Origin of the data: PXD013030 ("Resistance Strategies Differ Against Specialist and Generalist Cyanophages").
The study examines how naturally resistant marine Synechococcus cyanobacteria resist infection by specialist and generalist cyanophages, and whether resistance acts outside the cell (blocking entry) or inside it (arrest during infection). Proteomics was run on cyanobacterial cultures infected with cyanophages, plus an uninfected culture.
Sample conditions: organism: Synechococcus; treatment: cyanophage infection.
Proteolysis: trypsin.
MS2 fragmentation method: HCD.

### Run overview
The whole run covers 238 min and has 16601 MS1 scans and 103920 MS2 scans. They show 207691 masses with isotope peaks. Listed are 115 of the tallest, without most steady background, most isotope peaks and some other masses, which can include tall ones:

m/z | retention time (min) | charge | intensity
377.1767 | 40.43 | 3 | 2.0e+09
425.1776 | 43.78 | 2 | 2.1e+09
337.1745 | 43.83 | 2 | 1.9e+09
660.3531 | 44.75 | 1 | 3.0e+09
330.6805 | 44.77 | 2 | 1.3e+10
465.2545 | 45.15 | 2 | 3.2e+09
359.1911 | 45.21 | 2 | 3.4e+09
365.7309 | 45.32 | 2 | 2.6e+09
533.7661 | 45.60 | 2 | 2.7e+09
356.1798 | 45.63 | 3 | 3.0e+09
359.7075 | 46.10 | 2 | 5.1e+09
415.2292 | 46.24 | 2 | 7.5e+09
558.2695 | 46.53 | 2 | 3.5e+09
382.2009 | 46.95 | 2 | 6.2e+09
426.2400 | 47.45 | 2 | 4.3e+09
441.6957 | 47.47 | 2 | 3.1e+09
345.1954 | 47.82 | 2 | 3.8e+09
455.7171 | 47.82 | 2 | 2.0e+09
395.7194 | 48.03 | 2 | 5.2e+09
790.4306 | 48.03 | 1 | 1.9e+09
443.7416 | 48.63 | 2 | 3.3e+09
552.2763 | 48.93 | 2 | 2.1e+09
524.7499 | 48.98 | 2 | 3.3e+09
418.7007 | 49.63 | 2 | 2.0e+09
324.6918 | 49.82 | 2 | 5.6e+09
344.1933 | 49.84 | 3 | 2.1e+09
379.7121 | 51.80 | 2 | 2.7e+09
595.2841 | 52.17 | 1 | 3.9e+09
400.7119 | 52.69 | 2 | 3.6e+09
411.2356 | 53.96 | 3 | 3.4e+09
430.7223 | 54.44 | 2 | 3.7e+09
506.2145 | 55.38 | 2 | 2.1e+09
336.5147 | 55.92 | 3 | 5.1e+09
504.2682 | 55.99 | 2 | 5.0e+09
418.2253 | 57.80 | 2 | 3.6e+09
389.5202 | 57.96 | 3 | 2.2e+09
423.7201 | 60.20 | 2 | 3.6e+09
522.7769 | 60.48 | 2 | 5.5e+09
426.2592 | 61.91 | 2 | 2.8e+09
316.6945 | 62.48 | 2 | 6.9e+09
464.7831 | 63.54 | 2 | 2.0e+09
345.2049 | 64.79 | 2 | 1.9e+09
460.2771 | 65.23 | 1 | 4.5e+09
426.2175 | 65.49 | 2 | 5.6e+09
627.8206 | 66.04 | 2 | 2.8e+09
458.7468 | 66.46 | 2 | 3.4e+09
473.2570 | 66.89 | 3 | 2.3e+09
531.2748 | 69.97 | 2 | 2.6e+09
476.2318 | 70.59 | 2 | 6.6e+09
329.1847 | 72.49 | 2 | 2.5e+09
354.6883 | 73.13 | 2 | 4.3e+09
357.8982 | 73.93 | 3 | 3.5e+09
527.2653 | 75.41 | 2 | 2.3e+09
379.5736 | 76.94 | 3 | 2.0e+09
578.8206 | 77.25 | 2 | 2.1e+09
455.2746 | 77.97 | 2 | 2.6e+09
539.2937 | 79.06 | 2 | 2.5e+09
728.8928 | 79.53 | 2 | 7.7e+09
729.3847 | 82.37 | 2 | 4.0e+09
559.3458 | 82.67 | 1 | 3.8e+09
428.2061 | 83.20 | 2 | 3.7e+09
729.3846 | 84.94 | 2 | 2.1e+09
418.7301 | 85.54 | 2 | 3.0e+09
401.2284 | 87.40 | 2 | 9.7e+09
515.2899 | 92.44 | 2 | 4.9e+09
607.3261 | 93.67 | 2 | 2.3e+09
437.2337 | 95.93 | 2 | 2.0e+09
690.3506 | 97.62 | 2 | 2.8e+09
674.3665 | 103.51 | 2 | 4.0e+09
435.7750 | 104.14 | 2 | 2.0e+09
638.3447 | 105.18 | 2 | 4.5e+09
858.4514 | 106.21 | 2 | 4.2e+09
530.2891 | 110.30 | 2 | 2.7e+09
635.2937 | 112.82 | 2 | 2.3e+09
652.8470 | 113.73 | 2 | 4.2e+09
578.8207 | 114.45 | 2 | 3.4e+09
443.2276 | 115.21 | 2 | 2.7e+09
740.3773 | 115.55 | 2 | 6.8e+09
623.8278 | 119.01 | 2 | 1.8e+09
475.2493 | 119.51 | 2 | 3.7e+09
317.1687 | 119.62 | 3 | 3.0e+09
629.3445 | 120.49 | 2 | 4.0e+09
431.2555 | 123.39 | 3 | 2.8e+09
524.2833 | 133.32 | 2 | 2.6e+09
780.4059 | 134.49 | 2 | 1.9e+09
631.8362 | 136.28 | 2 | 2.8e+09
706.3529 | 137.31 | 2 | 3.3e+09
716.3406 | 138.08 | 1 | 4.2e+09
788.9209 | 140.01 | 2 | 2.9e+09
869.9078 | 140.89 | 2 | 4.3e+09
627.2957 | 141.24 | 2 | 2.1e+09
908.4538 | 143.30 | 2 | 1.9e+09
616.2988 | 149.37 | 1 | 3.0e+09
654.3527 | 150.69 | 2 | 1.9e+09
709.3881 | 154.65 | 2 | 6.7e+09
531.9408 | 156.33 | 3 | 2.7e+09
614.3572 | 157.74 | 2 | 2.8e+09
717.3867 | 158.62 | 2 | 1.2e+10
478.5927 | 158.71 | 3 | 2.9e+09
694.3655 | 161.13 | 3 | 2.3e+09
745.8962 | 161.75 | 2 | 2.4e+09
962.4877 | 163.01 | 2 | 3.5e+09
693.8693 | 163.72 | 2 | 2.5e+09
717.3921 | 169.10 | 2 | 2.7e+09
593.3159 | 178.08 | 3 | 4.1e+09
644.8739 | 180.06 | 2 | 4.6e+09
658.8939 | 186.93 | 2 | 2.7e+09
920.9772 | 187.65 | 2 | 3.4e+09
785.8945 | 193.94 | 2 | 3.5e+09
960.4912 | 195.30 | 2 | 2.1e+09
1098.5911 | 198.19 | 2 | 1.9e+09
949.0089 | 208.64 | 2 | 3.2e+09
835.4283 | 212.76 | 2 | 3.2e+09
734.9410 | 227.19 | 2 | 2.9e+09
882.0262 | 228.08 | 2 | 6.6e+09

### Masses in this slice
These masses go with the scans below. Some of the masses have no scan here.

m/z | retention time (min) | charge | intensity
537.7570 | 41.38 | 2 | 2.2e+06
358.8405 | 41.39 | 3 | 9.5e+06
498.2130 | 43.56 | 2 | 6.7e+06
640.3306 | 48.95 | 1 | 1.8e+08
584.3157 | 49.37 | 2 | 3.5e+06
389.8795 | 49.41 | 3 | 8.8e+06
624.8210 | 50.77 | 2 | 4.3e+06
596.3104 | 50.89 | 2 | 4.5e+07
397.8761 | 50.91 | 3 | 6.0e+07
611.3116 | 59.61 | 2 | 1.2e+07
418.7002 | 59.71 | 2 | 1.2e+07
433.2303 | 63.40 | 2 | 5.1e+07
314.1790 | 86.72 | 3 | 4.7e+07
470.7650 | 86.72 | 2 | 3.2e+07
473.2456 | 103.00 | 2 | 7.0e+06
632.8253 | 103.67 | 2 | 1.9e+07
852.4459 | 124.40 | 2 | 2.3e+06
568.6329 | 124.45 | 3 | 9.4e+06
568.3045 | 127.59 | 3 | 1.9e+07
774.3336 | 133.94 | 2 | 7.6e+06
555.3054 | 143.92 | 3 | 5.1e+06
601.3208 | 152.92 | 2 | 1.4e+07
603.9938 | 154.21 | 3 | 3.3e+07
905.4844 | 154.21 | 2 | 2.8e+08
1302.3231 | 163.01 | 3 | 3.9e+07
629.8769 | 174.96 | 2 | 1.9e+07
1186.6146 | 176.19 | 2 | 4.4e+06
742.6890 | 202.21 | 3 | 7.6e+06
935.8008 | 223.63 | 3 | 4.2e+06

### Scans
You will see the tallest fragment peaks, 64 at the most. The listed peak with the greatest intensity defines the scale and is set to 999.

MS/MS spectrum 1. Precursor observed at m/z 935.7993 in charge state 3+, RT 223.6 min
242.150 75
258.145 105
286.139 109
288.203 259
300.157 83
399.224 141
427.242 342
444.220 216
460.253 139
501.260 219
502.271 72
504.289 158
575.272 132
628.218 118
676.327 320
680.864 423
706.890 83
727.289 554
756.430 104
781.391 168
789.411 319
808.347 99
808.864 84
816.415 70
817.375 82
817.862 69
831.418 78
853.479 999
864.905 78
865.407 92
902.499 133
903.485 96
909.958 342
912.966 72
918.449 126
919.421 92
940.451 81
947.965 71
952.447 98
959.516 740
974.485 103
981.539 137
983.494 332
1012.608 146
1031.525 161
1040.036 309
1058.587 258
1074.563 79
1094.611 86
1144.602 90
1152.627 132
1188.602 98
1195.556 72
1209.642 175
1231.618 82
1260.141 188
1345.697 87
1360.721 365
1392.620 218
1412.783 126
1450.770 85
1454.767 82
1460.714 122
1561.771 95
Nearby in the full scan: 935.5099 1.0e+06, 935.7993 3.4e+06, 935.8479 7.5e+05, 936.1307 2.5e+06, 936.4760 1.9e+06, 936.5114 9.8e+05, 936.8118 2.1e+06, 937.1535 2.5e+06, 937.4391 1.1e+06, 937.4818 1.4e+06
Peak labels: 288.203 y2, 460.253 y4, 575.272 y5, 676.327 y6, 789.411 y7, 902.499 y8, 959.516 y9, 1058.587 y10, 1412.783 y14, 706.890 y14++, 1231.618 y23++, 1260.141 y24++, 286.139 b3, 1392.620 b13, 817.375 b16++, 808.864 b16-NH3++, 864.905 b17-H2O++, 865.407 b17-NH3++, 258.145 a3
Candidate sequences:
* DGIGSGWVEHPEQPGSLVGLLTDGDLR at M+1 (0.90)

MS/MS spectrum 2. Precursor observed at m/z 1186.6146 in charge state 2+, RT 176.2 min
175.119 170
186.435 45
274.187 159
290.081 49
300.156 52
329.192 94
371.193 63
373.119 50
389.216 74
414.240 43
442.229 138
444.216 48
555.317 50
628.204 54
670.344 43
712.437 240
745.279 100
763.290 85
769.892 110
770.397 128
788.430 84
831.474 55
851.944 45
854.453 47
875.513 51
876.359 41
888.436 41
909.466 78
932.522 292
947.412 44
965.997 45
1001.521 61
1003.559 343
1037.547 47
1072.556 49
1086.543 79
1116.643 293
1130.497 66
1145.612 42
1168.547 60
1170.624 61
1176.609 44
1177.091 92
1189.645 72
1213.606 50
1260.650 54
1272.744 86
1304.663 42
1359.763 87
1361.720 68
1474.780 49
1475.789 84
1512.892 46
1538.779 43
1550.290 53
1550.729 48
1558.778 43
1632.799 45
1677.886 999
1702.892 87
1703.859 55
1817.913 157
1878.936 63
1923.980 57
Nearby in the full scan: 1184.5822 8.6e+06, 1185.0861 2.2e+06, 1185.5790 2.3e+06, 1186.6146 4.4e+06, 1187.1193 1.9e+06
Peak labels: 1189.645 y11, 1304.663 y12, 1702.892 y16, 851.944 y16++, 1817.913 y17, 909.466 y17++, 965.997 y18++, 1001.521 y19++, 300.156 b3, 371.193 b4, 442.229 b5, 555.317 b6, 670.344 b7, 712.437 y6-H2O
Candidate sequences:
* GEIAAIN(deam)GLDLDGSDLSLNKEVK (0.90)

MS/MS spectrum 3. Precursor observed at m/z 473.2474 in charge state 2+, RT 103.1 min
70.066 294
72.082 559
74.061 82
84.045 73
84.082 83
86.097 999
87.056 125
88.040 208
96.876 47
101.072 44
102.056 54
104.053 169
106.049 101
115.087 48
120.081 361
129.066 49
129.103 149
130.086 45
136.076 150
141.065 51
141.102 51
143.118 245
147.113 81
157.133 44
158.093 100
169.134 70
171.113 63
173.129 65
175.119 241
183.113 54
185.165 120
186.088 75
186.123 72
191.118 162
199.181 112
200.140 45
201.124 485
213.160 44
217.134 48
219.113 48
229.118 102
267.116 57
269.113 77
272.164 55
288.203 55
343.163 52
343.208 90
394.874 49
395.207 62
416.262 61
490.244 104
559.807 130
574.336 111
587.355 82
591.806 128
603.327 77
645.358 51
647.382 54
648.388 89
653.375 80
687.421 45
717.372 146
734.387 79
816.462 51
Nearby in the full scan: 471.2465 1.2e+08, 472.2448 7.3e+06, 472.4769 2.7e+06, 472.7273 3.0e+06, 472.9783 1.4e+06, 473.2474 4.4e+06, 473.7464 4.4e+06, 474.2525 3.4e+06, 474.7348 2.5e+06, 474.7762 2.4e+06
Peak labels: 175.119 y1, 343.208 y3, 490.244 y4, 603.327 y5, 717.372 y6, 229.118 b2, 343.163 b3, 158.093 y1-NH3, 653.375 y6-CH4SO, 88.040 a1, 201.124 a2, 70.066 Imm-P, 86.097 Imm-L/I, 87.056 Imm-N, 104.053 Imm-M
Candidate sequences:
* DLNLM(ox)APR (0.95)

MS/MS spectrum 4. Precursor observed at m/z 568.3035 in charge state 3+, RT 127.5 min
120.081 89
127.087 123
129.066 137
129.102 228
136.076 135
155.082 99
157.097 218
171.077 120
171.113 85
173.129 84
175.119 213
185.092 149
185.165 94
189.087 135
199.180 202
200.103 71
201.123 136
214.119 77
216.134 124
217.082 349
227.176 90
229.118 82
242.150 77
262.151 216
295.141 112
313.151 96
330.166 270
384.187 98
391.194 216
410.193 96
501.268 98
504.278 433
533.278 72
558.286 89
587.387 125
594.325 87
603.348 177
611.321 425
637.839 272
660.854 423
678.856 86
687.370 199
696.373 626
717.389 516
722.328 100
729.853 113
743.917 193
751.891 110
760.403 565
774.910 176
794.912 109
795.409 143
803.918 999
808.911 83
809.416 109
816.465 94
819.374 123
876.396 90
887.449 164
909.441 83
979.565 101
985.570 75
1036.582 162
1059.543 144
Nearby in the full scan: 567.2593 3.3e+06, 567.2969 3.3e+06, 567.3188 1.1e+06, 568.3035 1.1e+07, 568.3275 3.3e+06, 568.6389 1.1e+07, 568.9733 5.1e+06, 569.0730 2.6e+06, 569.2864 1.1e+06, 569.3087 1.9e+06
Peak labels: 175.119 y1, 262.151 y2, 391.194 y3, 504.278 y4, 603.348 y5, 717.389 y6, 816.465 y7, 1059.543 y9, 594.325 y10++, 637.839 y11++, 687.370 y12++, 743.917 y13++, 217.082 b2, 330.166 b3, 887.449 b8, 678.856 y12-NH3++, 189.087 a2
Candidate sequences:
* TDLVSKNEVNVLESR (0.99)

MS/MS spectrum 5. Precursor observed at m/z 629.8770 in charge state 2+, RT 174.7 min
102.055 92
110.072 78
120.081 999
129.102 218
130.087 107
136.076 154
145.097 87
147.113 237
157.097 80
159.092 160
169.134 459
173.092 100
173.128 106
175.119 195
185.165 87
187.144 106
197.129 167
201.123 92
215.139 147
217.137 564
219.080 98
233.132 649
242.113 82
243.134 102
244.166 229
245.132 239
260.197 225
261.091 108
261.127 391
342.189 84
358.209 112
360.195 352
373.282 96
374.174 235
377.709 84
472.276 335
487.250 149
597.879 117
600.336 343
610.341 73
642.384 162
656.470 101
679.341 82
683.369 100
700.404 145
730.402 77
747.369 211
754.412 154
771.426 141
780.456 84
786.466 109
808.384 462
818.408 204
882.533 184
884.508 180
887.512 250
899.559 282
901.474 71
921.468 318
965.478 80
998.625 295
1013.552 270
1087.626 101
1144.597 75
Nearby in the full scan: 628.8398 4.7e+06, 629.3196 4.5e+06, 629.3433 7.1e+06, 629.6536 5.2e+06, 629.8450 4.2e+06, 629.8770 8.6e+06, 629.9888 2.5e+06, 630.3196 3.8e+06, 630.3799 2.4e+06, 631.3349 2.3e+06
Peak labels: 147.113 y1, 260.197 y2, 373.282 y3, 656.470 y6, 899.559 y8, 998.625 y9, 261.127 b2, 360.195 b3, 129.102 y1-H2O, 130.087 y1-NH3, 882.533 y8-NH3, 197.129 b2-CH4SO, 342.189 b3-H2O, 233.132 a2, 597.879 p-CH4SO++
Candidate sequences:
* M(ox)LVQDGILLLK (0.99)
Further peaks fit a co-eluting peptide: VLEHAEEIFAM(ox)IENPK (3+, m/z 629.32): 244.166 y2, 358.209 y3, 487.250 y4, 600.336 y5, 679.341 b6, 747.369 y6, 808.384 b7, 818.408 y7, 921.468 b8, 965.478 y8

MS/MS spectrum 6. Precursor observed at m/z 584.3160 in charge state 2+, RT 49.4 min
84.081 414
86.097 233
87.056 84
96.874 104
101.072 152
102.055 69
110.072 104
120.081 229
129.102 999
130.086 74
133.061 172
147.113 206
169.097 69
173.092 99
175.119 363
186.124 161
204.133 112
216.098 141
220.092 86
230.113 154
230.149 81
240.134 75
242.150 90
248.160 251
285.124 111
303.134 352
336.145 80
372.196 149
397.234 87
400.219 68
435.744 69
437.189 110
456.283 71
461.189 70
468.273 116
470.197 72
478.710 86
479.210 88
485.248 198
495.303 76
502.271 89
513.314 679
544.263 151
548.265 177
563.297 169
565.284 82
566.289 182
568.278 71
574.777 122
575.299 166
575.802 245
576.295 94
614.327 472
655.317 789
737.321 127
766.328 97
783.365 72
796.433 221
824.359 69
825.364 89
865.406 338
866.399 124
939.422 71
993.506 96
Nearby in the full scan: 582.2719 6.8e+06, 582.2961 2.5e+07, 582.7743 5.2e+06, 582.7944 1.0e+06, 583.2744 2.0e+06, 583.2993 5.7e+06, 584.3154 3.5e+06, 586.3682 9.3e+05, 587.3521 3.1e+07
Peak labels: 175.119 y1, 513.314 y4, 796.433 y7, 216.098 b2, 372.196 b3, 655.317 b6, 783.365 b7, 993.506 b9, 495.303 y4-H2O, 575.802 p-NH3++, 86.097 Imm-L/I, 101.072 Imm-Q
Candidate sequences:
* SQRPADQPLR (0.95)

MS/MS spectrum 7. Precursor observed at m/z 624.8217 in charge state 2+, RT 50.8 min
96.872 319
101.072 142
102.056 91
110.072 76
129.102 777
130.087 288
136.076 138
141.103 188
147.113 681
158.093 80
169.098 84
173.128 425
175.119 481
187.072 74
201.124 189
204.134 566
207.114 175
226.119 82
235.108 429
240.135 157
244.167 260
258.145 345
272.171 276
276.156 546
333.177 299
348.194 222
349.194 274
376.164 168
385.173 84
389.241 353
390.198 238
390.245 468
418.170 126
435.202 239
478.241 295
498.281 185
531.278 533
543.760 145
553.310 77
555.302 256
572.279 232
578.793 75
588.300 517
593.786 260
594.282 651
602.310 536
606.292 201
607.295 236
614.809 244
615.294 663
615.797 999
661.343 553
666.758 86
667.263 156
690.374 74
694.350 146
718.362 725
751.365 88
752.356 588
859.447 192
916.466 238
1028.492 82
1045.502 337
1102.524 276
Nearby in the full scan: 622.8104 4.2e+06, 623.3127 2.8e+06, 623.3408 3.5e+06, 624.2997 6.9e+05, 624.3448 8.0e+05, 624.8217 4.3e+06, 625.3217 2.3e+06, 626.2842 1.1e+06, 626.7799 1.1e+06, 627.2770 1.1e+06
Peak labels: 147.113 y1, 333.177 y2, 390.198 y3, 588.300 y5, 751.365 y6, 498.281 b5, 661.343 b6, 859.447 b8, 916.466 b9, 1102.524 b10, 129.102 y1-H2O, 130.087 y1-NH3, 101.072 Imm-Q, 136.076 Imm-Y
Candidate sequences:
* GRGQVYPTGE(cam)K (0.50)
* (cam)-GRGQVYPTGEK (0.20)
The fragments leave the site open.

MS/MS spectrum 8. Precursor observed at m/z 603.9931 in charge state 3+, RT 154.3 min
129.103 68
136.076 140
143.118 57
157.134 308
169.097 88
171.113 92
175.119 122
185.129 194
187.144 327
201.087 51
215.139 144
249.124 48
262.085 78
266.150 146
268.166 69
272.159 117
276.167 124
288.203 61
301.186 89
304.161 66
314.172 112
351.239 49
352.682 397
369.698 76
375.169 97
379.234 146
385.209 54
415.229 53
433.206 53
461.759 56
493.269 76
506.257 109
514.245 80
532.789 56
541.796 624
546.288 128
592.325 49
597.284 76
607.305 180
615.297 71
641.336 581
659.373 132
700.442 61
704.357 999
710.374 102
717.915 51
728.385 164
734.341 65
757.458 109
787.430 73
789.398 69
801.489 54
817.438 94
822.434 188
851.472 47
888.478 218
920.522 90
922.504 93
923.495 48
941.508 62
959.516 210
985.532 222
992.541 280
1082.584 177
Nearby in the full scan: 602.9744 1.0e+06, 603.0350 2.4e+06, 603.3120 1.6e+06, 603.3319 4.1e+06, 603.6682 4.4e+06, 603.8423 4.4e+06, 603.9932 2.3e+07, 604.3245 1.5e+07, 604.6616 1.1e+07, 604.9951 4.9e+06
Peak labels: 175.119 y1, 276.167 y2, 506.257 y4, 607.305 y5, 704.357 y6, 352.682 y6++, 817.438 y7, 888.478 y8, 985.532 y9, 493.269 y9++, 1082.584 y10, 541.796 y10++, 592.325 y11++, 185.129 b2, 314.172 b3, 385.209 b4, 728.385 b7, 532.789 y10-H2O++, 710.374 b7-H2O, 157.134 a2, 169.097 int(PA), 187.144 int(LT-CO), 201.087 int(EA), 215.139 int(LT), 266.150 int(PPA), 379.234 int(PPAL)
Candidate sequences:
* AIEAELTPPALPTTETR (0.99)

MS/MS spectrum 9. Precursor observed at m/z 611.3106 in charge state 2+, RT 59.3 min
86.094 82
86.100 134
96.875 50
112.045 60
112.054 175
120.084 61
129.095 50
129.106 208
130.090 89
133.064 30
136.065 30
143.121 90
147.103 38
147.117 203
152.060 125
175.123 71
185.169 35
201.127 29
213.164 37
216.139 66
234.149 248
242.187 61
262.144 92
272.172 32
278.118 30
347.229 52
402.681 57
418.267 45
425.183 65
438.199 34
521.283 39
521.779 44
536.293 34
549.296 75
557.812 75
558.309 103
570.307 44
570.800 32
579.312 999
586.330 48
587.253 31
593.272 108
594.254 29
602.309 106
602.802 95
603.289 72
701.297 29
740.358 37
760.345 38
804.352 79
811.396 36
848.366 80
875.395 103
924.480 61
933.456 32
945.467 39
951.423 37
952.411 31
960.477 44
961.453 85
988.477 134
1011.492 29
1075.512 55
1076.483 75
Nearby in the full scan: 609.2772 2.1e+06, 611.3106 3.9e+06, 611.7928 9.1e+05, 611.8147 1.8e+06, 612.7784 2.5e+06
Peak labels: 234.149 y2, 347.229 y3, 418.267 y4, 804.352 b6, 402.681 b6++, 875.395 b7, 438.199 b7++, 988.477 b8, 1075.512 b9, 740.358 b6-CH4SO, 811.396 b7-CH4SO, 924.480 b8-CH4SO, 960.477 a8, 579.312 p-CH4SO++, 602.309 p-H2O++, 602.802 p-NH3++, 86.094 Imm-L/I
Candidate sequences:
* RLEEM(ox)EALSK (0.99)
Further peaks fit a co-eluting peptide: SNRNDNFIDK (2+, m/z 611.80): 587.253 b5, 701.297 b6, 848.366 b7, 961.453 b8, 1076.483 b9

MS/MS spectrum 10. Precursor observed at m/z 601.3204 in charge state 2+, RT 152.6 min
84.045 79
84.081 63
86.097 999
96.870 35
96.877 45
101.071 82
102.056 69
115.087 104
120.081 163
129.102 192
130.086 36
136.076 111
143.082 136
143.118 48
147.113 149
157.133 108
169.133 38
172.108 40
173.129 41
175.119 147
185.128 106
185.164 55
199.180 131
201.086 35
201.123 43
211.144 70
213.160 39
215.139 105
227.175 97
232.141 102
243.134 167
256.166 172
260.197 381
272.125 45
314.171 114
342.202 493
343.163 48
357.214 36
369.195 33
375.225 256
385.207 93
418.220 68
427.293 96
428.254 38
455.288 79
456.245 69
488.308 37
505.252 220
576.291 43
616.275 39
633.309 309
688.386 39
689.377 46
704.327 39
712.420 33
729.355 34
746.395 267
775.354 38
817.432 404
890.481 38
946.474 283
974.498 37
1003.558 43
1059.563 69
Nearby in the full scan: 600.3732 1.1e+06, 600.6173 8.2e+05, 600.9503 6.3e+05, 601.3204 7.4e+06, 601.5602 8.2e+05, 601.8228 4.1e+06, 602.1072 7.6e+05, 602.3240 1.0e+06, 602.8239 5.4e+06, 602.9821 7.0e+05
Peak labels: 175.119 y1, 232.141 y2, 418.220 y3, 505.252 y4, 633.309 y5, 746.395 y6, 817.432 y7, 946.474 y8, 1059.563 y9, 143.082 b2, 256.166 b3, 385.207 b4, 456.245 b5, 115.087 a2, 357.214 a4, 428.254 a5, 157.133 int(AL-CO), 185.128 int(AL), 201.086 int(EA), 215.139 int(LE-CO), 243.134 int(LE), 314.171 int(ALE), 84.045 Imm-E-H2O, 86.097 Imm-L/I, 101.071 Imm-Q, 102.056 Imm-E
Candidate sequences:
* AALEALQSWGR (0.99)

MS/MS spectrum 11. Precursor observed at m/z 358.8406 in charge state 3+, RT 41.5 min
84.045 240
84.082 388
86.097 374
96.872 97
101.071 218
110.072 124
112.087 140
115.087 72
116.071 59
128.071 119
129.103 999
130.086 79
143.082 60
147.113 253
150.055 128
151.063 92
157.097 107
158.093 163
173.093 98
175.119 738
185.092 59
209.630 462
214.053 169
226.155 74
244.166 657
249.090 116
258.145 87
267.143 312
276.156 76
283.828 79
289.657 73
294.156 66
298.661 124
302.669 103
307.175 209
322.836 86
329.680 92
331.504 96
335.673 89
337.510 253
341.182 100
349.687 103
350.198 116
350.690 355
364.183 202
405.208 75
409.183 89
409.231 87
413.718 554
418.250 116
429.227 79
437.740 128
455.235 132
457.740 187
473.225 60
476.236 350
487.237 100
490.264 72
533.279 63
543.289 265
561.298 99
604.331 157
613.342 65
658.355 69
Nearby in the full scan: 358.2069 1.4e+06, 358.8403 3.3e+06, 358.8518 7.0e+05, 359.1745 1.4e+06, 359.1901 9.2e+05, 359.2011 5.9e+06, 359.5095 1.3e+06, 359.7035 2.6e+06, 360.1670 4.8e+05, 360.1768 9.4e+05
Peak labels: 175.119 y1, 418.250 y3, 209.630 y3++, 533.279 y4, 267.143 y4++, 335.673 y5++, 364.183 y6++, 413.718 y7++, 487.237 y8++, 249.090 b2, 158.093 y1-NH3, 405.208 y7-NH3++, 455.235 y8-CH4SO++, 185.092 b2-CH4SO, 341.182 b4-CH4SO, 337.510 p-CH4SO+++, 294.156 int(VGH), 409.183 int(VGHN(deam)), 110.072 Imm-H, 112.087 Imm-R-NH3
Candidate sequences:
* TM(ox)VGHN(deam)SRR (0.99)

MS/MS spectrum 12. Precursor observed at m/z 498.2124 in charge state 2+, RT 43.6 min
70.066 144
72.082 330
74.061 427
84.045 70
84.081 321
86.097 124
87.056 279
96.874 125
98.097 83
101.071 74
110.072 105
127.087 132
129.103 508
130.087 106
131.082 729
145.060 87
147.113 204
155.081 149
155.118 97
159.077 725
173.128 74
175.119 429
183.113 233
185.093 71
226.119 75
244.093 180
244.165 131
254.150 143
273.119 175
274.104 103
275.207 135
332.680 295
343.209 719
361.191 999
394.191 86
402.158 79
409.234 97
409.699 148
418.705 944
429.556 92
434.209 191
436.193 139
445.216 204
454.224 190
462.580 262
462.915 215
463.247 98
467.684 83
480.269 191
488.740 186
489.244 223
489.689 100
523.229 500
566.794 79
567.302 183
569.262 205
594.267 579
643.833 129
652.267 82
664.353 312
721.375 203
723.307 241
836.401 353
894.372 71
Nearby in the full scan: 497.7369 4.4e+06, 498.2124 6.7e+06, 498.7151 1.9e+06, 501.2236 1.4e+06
Peak labels: 175.119 y1, 436.193 y3, 523.229 y4, 594.267 y5, 723.307 y6, 894.372 y8, 159.077 b2, 273.119 b3, 402.158 b4, 74.061 a1, 131.082 a2, 84.045 Imm-E-H2O, 87.056 Imm-N
Candidate sequences:
* TGNEASTC(cam)R (0.99)

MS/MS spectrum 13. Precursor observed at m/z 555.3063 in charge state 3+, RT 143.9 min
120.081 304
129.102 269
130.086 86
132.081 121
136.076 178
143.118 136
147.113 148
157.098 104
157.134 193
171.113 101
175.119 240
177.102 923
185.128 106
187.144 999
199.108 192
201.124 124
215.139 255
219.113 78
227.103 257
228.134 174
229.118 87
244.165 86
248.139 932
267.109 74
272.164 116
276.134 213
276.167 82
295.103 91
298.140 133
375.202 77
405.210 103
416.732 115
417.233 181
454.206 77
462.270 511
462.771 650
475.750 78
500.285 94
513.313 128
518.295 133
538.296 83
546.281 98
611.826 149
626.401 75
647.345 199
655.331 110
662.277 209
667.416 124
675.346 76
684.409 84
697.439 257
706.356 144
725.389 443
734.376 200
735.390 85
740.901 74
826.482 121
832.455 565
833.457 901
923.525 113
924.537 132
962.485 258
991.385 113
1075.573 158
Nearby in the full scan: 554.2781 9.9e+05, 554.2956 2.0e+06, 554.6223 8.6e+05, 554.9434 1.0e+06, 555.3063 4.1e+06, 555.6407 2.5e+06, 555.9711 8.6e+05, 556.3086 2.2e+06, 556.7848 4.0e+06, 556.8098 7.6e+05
Peak labels: 147.113 y1, 734.376 y6, 833.457 y7, 417.233 y7++, 962.485 y8, 1075.573 y9, 538.296 y9++, 611.826 y10++, 647.345 y11++, 725.389 y13++, 215.139 b2, 272.164 b3, 129.102 y1-H2O, 130.086 y1-NH3, 684.409 b7-H2O, 187.144 a2, 244.165 a3, 832.455 p++, 228.134 int(GVA), 375.202 int(GVAF), 120.081 Imm-F
Candidate sequences:
* TLGVAFIEVNSETRK (0.99)
Further peaks fit a co-eluting peptide: ALPEALLQPR (2+, m/z 554.33): 175.119 y1, 185.128 b2, 513.313 y4, 626.401 y5, 697.439 y6, 826.482 y7

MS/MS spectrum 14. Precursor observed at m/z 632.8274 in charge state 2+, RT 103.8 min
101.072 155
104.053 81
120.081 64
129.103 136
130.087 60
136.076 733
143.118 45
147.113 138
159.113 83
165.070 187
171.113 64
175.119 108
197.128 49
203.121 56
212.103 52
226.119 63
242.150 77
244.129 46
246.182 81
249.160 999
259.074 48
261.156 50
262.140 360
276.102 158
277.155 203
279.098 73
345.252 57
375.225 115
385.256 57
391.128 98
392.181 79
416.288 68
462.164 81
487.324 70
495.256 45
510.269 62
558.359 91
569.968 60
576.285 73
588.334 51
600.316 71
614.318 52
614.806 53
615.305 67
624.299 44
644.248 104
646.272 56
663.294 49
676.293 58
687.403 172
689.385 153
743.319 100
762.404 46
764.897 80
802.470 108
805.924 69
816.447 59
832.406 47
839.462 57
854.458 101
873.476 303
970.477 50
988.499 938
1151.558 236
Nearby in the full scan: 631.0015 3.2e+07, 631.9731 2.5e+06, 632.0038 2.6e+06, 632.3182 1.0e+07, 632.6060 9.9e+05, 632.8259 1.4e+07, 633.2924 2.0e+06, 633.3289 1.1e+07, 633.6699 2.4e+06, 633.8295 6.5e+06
Peak labels: 147.113 y1, 246.182 y2, 345.252 y3, 416.288 y4, 487.324 y5, 558.359 y6, 687.403 y7, 816.447 y8, 873.476 y9, 988.499 y10, 1151.558 y11, 576.285 y11++, 277.155 b2, 392.181 b3, 129.103 y1-H2O, 130.087 y1-NH3, 970.477 y10-H2O, 249.160 a2, 143.118 int(AV-CO), 171.113 int(AV), 242.150 int(AAV), 279.098 int(YN(deam)), 136.076 Imm-Y
Candidate sequences:
* IYN(deam)GEEAAAVVK (0.99)

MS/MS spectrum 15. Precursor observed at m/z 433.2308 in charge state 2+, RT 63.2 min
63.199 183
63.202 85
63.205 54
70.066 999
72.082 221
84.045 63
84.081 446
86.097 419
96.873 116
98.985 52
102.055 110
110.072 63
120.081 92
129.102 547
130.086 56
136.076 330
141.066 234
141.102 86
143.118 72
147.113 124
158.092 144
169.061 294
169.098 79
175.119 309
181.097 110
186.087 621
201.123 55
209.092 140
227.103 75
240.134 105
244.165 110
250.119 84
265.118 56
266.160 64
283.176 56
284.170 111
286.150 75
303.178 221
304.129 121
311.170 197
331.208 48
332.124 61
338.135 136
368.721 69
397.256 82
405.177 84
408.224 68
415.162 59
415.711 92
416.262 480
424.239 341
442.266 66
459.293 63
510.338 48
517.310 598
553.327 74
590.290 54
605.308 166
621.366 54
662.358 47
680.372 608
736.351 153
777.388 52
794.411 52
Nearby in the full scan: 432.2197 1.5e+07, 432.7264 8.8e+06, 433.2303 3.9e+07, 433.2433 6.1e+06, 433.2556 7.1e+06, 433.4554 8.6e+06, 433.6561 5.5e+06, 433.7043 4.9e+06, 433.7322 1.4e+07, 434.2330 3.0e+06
Peak labels: 175.119 y1, 303.178 y2, 416.262 y3, 517.310 y4, 680.372 y5, 794.411 y6, 186.087 b2, 286.150 y2-NH3, 662.358 y5-H2O, 777.388 y6-NH3, 169.061 b2-NH3, 332.124 b3-NH3, 158.092 a2, 84.045 Imm-Q-NH3, 86.097 Imm-L/I, 136.076 Imm-Y
Candidate sequences:
* ANYTIQR (0.99)

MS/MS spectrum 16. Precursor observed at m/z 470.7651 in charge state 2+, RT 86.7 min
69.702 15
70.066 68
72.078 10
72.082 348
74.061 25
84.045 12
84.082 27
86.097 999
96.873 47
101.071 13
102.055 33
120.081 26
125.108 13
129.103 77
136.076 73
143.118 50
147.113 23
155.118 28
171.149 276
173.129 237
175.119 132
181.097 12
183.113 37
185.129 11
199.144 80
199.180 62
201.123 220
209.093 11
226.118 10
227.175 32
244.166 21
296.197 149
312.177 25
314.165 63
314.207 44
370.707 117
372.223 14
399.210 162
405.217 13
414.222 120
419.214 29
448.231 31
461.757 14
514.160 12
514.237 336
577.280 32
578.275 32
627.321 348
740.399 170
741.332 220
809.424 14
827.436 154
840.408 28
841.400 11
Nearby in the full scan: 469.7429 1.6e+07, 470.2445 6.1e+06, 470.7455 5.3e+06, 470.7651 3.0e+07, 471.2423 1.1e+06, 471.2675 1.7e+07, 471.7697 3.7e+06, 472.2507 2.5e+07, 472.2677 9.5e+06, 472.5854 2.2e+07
Peak labels: 175.119 y1, 312.177 y2, 399.210 y3, 514.237 y4, 627.321 y5, 314.165 y5++, 740.399 y6, 370.707 y6++, 827.436 y7, 414.222 y7++, 201.123 b2, 314.207 b3, 809.424 y7-H2O, 405.217 y7-H2O++, 183.113 b2-H2O, 296.197 b3-H2O, 173.129 a2, 461.757 p-H2O++, 199.180 int(LL-CO), 227.175 int(LL), 86.097 Imm-L/I
Candidate sequences:
* LSLLDSHR (0.99)

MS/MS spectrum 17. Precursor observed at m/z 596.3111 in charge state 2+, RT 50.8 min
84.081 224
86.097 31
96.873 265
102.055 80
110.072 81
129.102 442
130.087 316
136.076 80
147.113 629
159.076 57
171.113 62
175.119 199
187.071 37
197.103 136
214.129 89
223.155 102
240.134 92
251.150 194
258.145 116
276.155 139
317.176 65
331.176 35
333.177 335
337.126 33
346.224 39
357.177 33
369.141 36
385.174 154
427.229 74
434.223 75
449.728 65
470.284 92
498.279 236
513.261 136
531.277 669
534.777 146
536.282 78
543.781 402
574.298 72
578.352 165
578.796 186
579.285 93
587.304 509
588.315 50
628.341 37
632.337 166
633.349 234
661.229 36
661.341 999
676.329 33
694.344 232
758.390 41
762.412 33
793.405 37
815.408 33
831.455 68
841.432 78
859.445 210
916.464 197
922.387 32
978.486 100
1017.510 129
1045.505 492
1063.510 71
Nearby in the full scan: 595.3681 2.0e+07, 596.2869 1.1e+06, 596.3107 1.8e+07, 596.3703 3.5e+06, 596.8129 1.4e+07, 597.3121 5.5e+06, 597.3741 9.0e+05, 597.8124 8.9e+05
Peak labels: 147.113 y1, 276.155 y2, 333.177 y3, 434.223 y4, 531.277 y5, 694.344 y6, 793.405 y7, 978.486 y9, 214.129 b2, 498.279 b5, 661.341 b6, 331.176 b6++, 758.390 b7, 859.445 b8, 916.464 b9, 1045.505 b10, 129.102 y1-H2O, 130.087 y1-NH3, 258.145 y2-H2O, 513.261 y5-H2O, 676.329 y6-H2O, 197.103 b2-NH3, 841.432 b8-H2O, 449.728 b9-H2O++, 470.284 a5, 633.349 a6, 1017.510 a10, 587.304 p-H2O++, 159.076 int(TG), 187.071 int(GE), 385.174 int(PTGE), 84.081 Imm-K-NH3, 102.055 Imm-E, 136.076 Imm-Y
Candidate sequences:
* GRGQVYPTGEK (0.99)

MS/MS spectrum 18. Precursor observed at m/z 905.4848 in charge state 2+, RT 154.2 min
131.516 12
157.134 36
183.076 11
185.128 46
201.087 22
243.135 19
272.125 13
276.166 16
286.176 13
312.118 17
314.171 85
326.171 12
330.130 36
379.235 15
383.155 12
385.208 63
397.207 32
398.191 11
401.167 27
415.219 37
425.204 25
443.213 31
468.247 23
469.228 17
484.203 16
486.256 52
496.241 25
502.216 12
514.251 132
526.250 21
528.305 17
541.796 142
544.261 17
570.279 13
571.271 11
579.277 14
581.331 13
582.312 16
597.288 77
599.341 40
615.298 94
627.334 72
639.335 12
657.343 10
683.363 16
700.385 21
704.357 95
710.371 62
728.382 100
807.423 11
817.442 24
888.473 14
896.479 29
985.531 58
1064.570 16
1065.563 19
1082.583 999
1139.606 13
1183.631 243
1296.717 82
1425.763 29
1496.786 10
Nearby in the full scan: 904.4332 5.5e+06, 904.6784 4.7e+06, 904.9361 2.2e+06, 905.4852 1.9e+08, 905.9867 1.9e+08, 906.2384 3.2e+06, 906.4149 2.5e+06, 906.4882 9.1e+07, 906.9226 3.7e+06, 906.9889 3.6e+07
The same neutral mass as scan 8, at another charge and at about the same time. Shared peaks include scan 8's b7, y2, y6, y7, y8, y9, y10 and y10++.
Peak labels: 276.166 y2, 704.357 y6, 817.442 y7, 888.473 y8, 985.531 y9, 1082.583 y10, 541.796 y10++, 1183.631 y11, 1296.717 y12, 1425.763 y13, 1496.786 y14, 185.128 b2, 314.171 b3, 385.208 b4, 514.251 b5, 627.334 b6, 728.382 b7, 1064.570 y10-H2O, 1065.563 y10-NH3, 496.241 b5-H2O, 710.371 b7-H2O, 807.423 b8-H2O, 157.134 a2, 286.176 a3, 486.256 a5, 599.341 a6, 700.385 a7, 896.479 p-H2O++, 183.076 int(EA-H2O), 201.087 int(EA), 243.135 int(IE), 312.118 int(EAE-H2O), 330.130 int(EAE), 379.235 int(PPAL), 415.219 int(AELT), 443.213 int(IEAE), 581.331 int(PALPTT)
Candidate sequences:
* AIEAELTPPALPTTETR (0.99)

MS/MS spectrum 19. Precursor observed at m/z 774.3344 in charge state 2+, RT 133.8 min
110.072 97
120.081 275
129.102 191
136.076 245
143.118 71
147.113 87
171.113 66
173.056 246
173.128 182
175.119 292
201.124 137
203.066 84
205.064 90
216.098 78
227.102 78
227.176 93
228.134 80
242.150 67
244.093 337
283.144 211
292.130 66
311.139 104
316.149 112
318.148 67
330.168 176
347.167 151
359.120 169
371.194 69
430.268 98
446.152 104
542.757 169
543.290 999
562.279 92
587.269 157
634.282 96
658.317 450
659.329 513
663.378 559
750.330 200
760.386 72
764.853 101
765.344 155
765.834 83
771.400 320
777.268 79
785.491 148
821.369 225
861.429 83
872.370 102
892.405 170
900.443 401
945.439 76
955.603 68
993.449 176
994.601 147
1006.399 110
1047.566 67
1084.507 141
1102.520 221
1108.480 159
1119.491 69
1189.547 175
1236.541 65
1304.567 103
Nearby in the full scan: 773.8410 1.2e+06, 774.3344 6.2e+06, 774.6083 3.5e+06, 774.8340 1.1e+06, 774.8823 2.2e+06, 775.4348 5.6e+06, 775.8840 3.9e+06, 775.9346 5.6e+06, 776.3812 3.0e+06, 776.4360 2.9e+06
Peak labels: 175.119 y1, 347.167 y3, 543.290 y5, 658.317 y6, 771.400 y7, 900.443 y8, 1102.520 y9, 1189.547 y10, 1304.567 y11, 173.056 b2, 244.093 b3, 359.120 b4, 446.152 b5, 777.268 b7, 1084.507 y9-H2O, 542.757 y9-H2O++, 216.098 a3, 203.066 int(DS)
Candidate sequences:
* DGADSW(ox)EIDPVGDR (0.90)

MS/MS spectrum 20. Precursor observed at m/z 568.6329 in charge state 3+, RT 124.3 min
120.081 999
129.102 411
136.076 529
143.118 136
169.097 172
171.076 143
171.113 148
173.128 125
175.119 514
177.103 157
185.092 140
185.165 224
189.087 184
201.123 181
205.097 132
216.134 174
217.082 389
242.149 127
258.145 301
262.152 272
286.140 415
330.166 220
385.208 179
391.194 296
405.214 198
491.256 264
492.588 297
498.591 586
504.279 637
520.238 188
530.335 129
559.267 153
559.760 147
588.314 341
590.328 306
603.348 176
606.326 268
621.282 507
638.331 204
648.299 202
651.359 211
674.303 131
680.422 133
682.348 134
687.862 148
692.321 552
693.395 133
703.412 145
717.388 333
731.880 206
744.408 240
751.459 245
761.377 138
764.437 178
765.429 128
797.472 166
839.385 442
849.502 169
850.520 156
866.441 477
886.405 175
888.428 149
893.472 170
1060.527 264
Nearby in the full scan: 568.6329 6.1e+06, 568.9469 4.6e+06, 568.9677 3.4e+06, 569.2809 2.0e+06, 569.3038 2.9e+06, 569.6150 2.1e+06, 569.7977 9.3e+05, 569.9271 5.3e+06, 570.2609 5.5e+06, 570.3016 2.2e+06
Relative to scan 4, the neutral mass is about 0.99 Da heavier. Shared peaks include that scan's b2, b3, y1, y2, y3, y4, y5 and y6. Shifted by that mass, divided by the ion's charge: that scan's b8 to 888.428, y9 to 1060.527, y11++ to 638.331, y12++ to 687.862, y13++ to 744.408.
Peak labels: 175.119 y1, 262.152 y2, 391.194 y3, 504.279 y4, 603.348 y5, 717.388 y6, 1060.527 y9, 638.331 y11++, 687.862 y12++, 744.408 y13++, 217.082 b2, 330.166 b3, 888.428 b8, 189.087 a2
Candidate sequences:
* TDLVSKN(deam)EVNVLESR (0.98)

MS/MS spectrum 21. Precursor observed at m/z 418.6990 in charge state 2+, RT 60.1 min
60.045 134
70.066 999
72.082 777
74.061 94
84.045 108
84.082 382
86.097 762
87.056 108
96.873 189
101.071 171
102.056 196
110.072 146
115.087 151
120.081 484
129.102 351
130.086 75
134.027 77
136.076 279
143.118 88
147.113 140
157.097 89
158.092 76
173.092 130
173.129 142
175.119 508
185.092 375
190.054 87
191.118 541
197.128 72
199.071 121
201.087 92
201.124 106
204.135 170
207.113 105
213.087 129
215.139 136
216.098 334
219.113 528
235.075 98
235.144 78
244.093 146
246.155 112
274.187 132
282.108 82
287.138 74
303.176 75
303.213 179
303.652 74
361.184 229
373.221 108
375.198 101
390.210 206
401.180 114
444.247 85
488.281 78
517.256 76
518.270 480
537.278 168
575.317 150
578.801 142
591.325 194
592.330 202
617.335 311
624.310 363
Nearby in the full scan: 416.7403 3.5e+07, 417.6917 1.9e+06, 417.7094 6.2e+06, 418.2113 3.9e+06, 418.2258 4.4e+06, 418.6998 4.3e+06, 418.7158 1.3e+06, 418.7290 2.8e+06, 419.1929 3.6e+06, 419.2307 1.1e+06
Peak labels: 175.119 y1, 303.176 y2, 390.210 y3, 537.278 y4, 624.310 y5, 361.184 y6++, 213.087 b2, 158.092 y1-NH3, 303.652 y5-H2O++, 282.108 b3-H2O, 185.092 a2, 60.045 Imm-S, 70.066 Imm-P, 84.045 Imm-Q-NH3, 101.071 Imm-Q, 120.081 Imm-F
Candidate sequences:
* DPSFSQR (0.99)

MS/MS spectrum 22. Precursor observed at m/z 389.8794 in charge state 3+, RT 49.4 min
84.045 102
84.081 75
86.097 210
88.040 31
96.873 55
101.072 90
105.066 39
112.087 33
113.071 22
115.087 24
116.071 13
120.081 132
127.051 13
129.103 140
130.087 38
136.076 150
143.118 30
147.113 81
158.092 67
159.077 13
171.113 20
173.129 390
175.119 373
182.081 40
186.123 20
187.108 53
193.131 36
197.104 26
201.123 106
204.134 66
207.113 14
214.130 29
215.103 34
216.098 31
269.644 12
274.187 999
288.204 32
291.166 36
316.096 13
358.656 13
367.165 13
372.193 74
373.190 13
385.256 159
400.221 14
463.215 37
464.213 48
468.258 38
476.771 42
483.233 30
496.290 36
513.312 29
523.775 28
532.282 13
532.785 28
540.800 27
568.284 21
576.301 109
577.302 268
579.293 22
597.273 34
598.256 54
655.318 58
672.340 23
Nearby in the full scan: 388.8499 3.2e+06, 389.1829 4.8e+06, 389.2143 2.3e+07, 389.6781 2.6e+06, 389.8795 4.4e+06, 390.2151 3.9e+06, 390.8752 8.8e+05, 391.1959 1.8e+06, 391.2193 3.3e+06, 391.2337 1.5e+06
Same neutral mass as scan 6, in a different charge state and at about the same time. Shared peaks include that scan's b2, b6, y1 and y4.
Peak labels: 175.119 y1, 288.204 y2, 385.256 y3, 193.131 y3++, 513.312 y4, 476.771 y8++, 540.800 y9++, 216.098 b2, 655.318 b6, 158.092 y1-NH3, 496.290 y4-NH3, 468.258 y8-NH3++, 532.282 y9-NH3++, 84.045 Imm-Q-NH3, 86.097 Imm-L/I, 88.040 Imm-D, 101.072 Imm-Q, 112.087 Imm-R-NH3
Candidate sequences:
* SQRPADQPLR (0.99)

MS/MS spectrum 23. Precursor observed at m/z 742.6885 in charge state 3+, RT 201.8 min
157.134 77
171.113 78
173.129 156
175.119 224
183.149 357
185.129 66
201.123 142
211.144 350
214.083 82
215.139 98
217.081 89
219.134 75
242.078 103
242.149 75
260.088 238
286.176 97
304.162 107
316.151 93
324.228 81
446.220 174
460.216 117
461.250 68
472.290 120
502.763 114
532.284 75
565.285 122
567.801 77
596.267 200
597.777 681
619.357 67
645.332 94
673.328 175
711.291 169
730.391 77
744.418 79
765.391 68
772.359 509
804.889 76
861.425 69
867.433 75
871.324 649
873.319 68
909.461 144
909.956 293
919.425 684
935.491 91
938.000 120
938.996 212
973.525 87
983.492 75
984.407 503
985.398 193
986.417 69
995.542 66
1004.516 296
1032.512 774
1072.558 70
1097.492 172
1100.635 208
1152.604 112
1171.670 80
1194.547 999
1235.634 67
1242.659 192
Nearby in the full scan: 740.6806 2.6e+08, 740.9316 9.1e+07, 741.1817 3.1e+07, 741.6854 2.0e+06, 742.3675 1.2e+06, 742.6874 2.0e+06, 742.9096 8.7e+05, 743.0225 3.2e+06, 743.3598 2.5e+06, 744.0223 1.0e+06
Peak labels: 175.119 y1, 304.162 y2, 596.267 y4, 711.291 y5, 871.324 y6, 984.407 y7, 1097.492 y8, 1194.547 y9, 597.777 y9++, 772.359 b8, 919.425 b9, 460.216 b9++, 1032.512 b10, 565.285 b11++, 1242.659 b12, 1004.516 a10, 171.113 int(GI), 183.149 int(LP-CO), 211.144 int(LP), 324.228 int(LPL)
Candidate sequences:
* SGGREGIDFLPLIC(cam)DYEER (0.99)

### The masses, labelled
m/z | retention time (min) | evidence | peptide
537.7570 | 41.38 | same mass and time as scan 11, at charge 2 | TM(ox)VGHN(deam)SRR
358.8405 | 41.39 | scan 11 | TM(ox)VGHN(deam)SRR
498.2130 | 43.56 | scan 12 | TGNEASTC(cam)R
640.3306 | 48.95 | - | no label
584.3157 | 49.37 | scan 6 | SQRPADQPLR
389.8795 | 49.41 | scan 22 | SQRPADQPLR
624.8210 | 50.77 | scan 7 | GRGQVYPTGE(cam)K (only a guess)
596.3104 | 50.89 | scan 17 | GRGQVYPTGEK
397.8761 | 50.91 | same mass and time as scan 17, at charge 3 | GRGQVYPTGEK
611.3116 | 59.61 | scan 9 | RLEEM(ox)EALSK
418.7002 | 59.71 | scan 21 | DPSFSQR
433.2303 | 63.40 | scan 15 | ANYTIQR
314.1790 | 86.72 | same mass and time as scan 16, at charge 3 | LSLLDSHR
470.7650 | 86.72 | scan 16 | LSLLDSHR
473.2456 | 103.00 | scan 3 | DLNLM(ox)APR
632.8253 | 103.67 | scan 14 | IYN(deam)GEEAAAVVK
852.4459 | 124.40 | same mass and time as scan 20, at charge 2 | TDLVSKN(deam)EVNVLESR
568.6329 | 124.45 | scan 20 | TDLVSKN(deam)EVNVLESR
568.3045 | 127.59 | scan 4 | TDLVSKNEVNVLESR
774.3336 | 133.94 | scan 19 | DGADSW(ox)EIDPVGDR
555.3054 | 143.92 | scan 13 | TLGVAFIEVNSETRK
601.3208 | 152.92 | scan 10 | AALEALQSWGR
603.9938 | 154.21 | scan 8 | AIEAELTPPALPTTETR
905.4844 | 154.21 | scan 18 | AIEAELTPPALPTTETR
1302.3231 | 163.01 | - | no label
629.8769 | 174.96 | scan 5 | M(ox)LVQDGILLLK
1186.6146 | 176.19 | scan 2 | GEIAAIN(deam)GLDLDGSDLSLNKEVK
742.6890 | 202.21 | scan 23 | SGGREGIDFLPLIC(cam)DYEER
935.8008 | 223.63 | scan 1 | DGIGSGWVEHPEQPGSLVGLLTDGDLR at M+1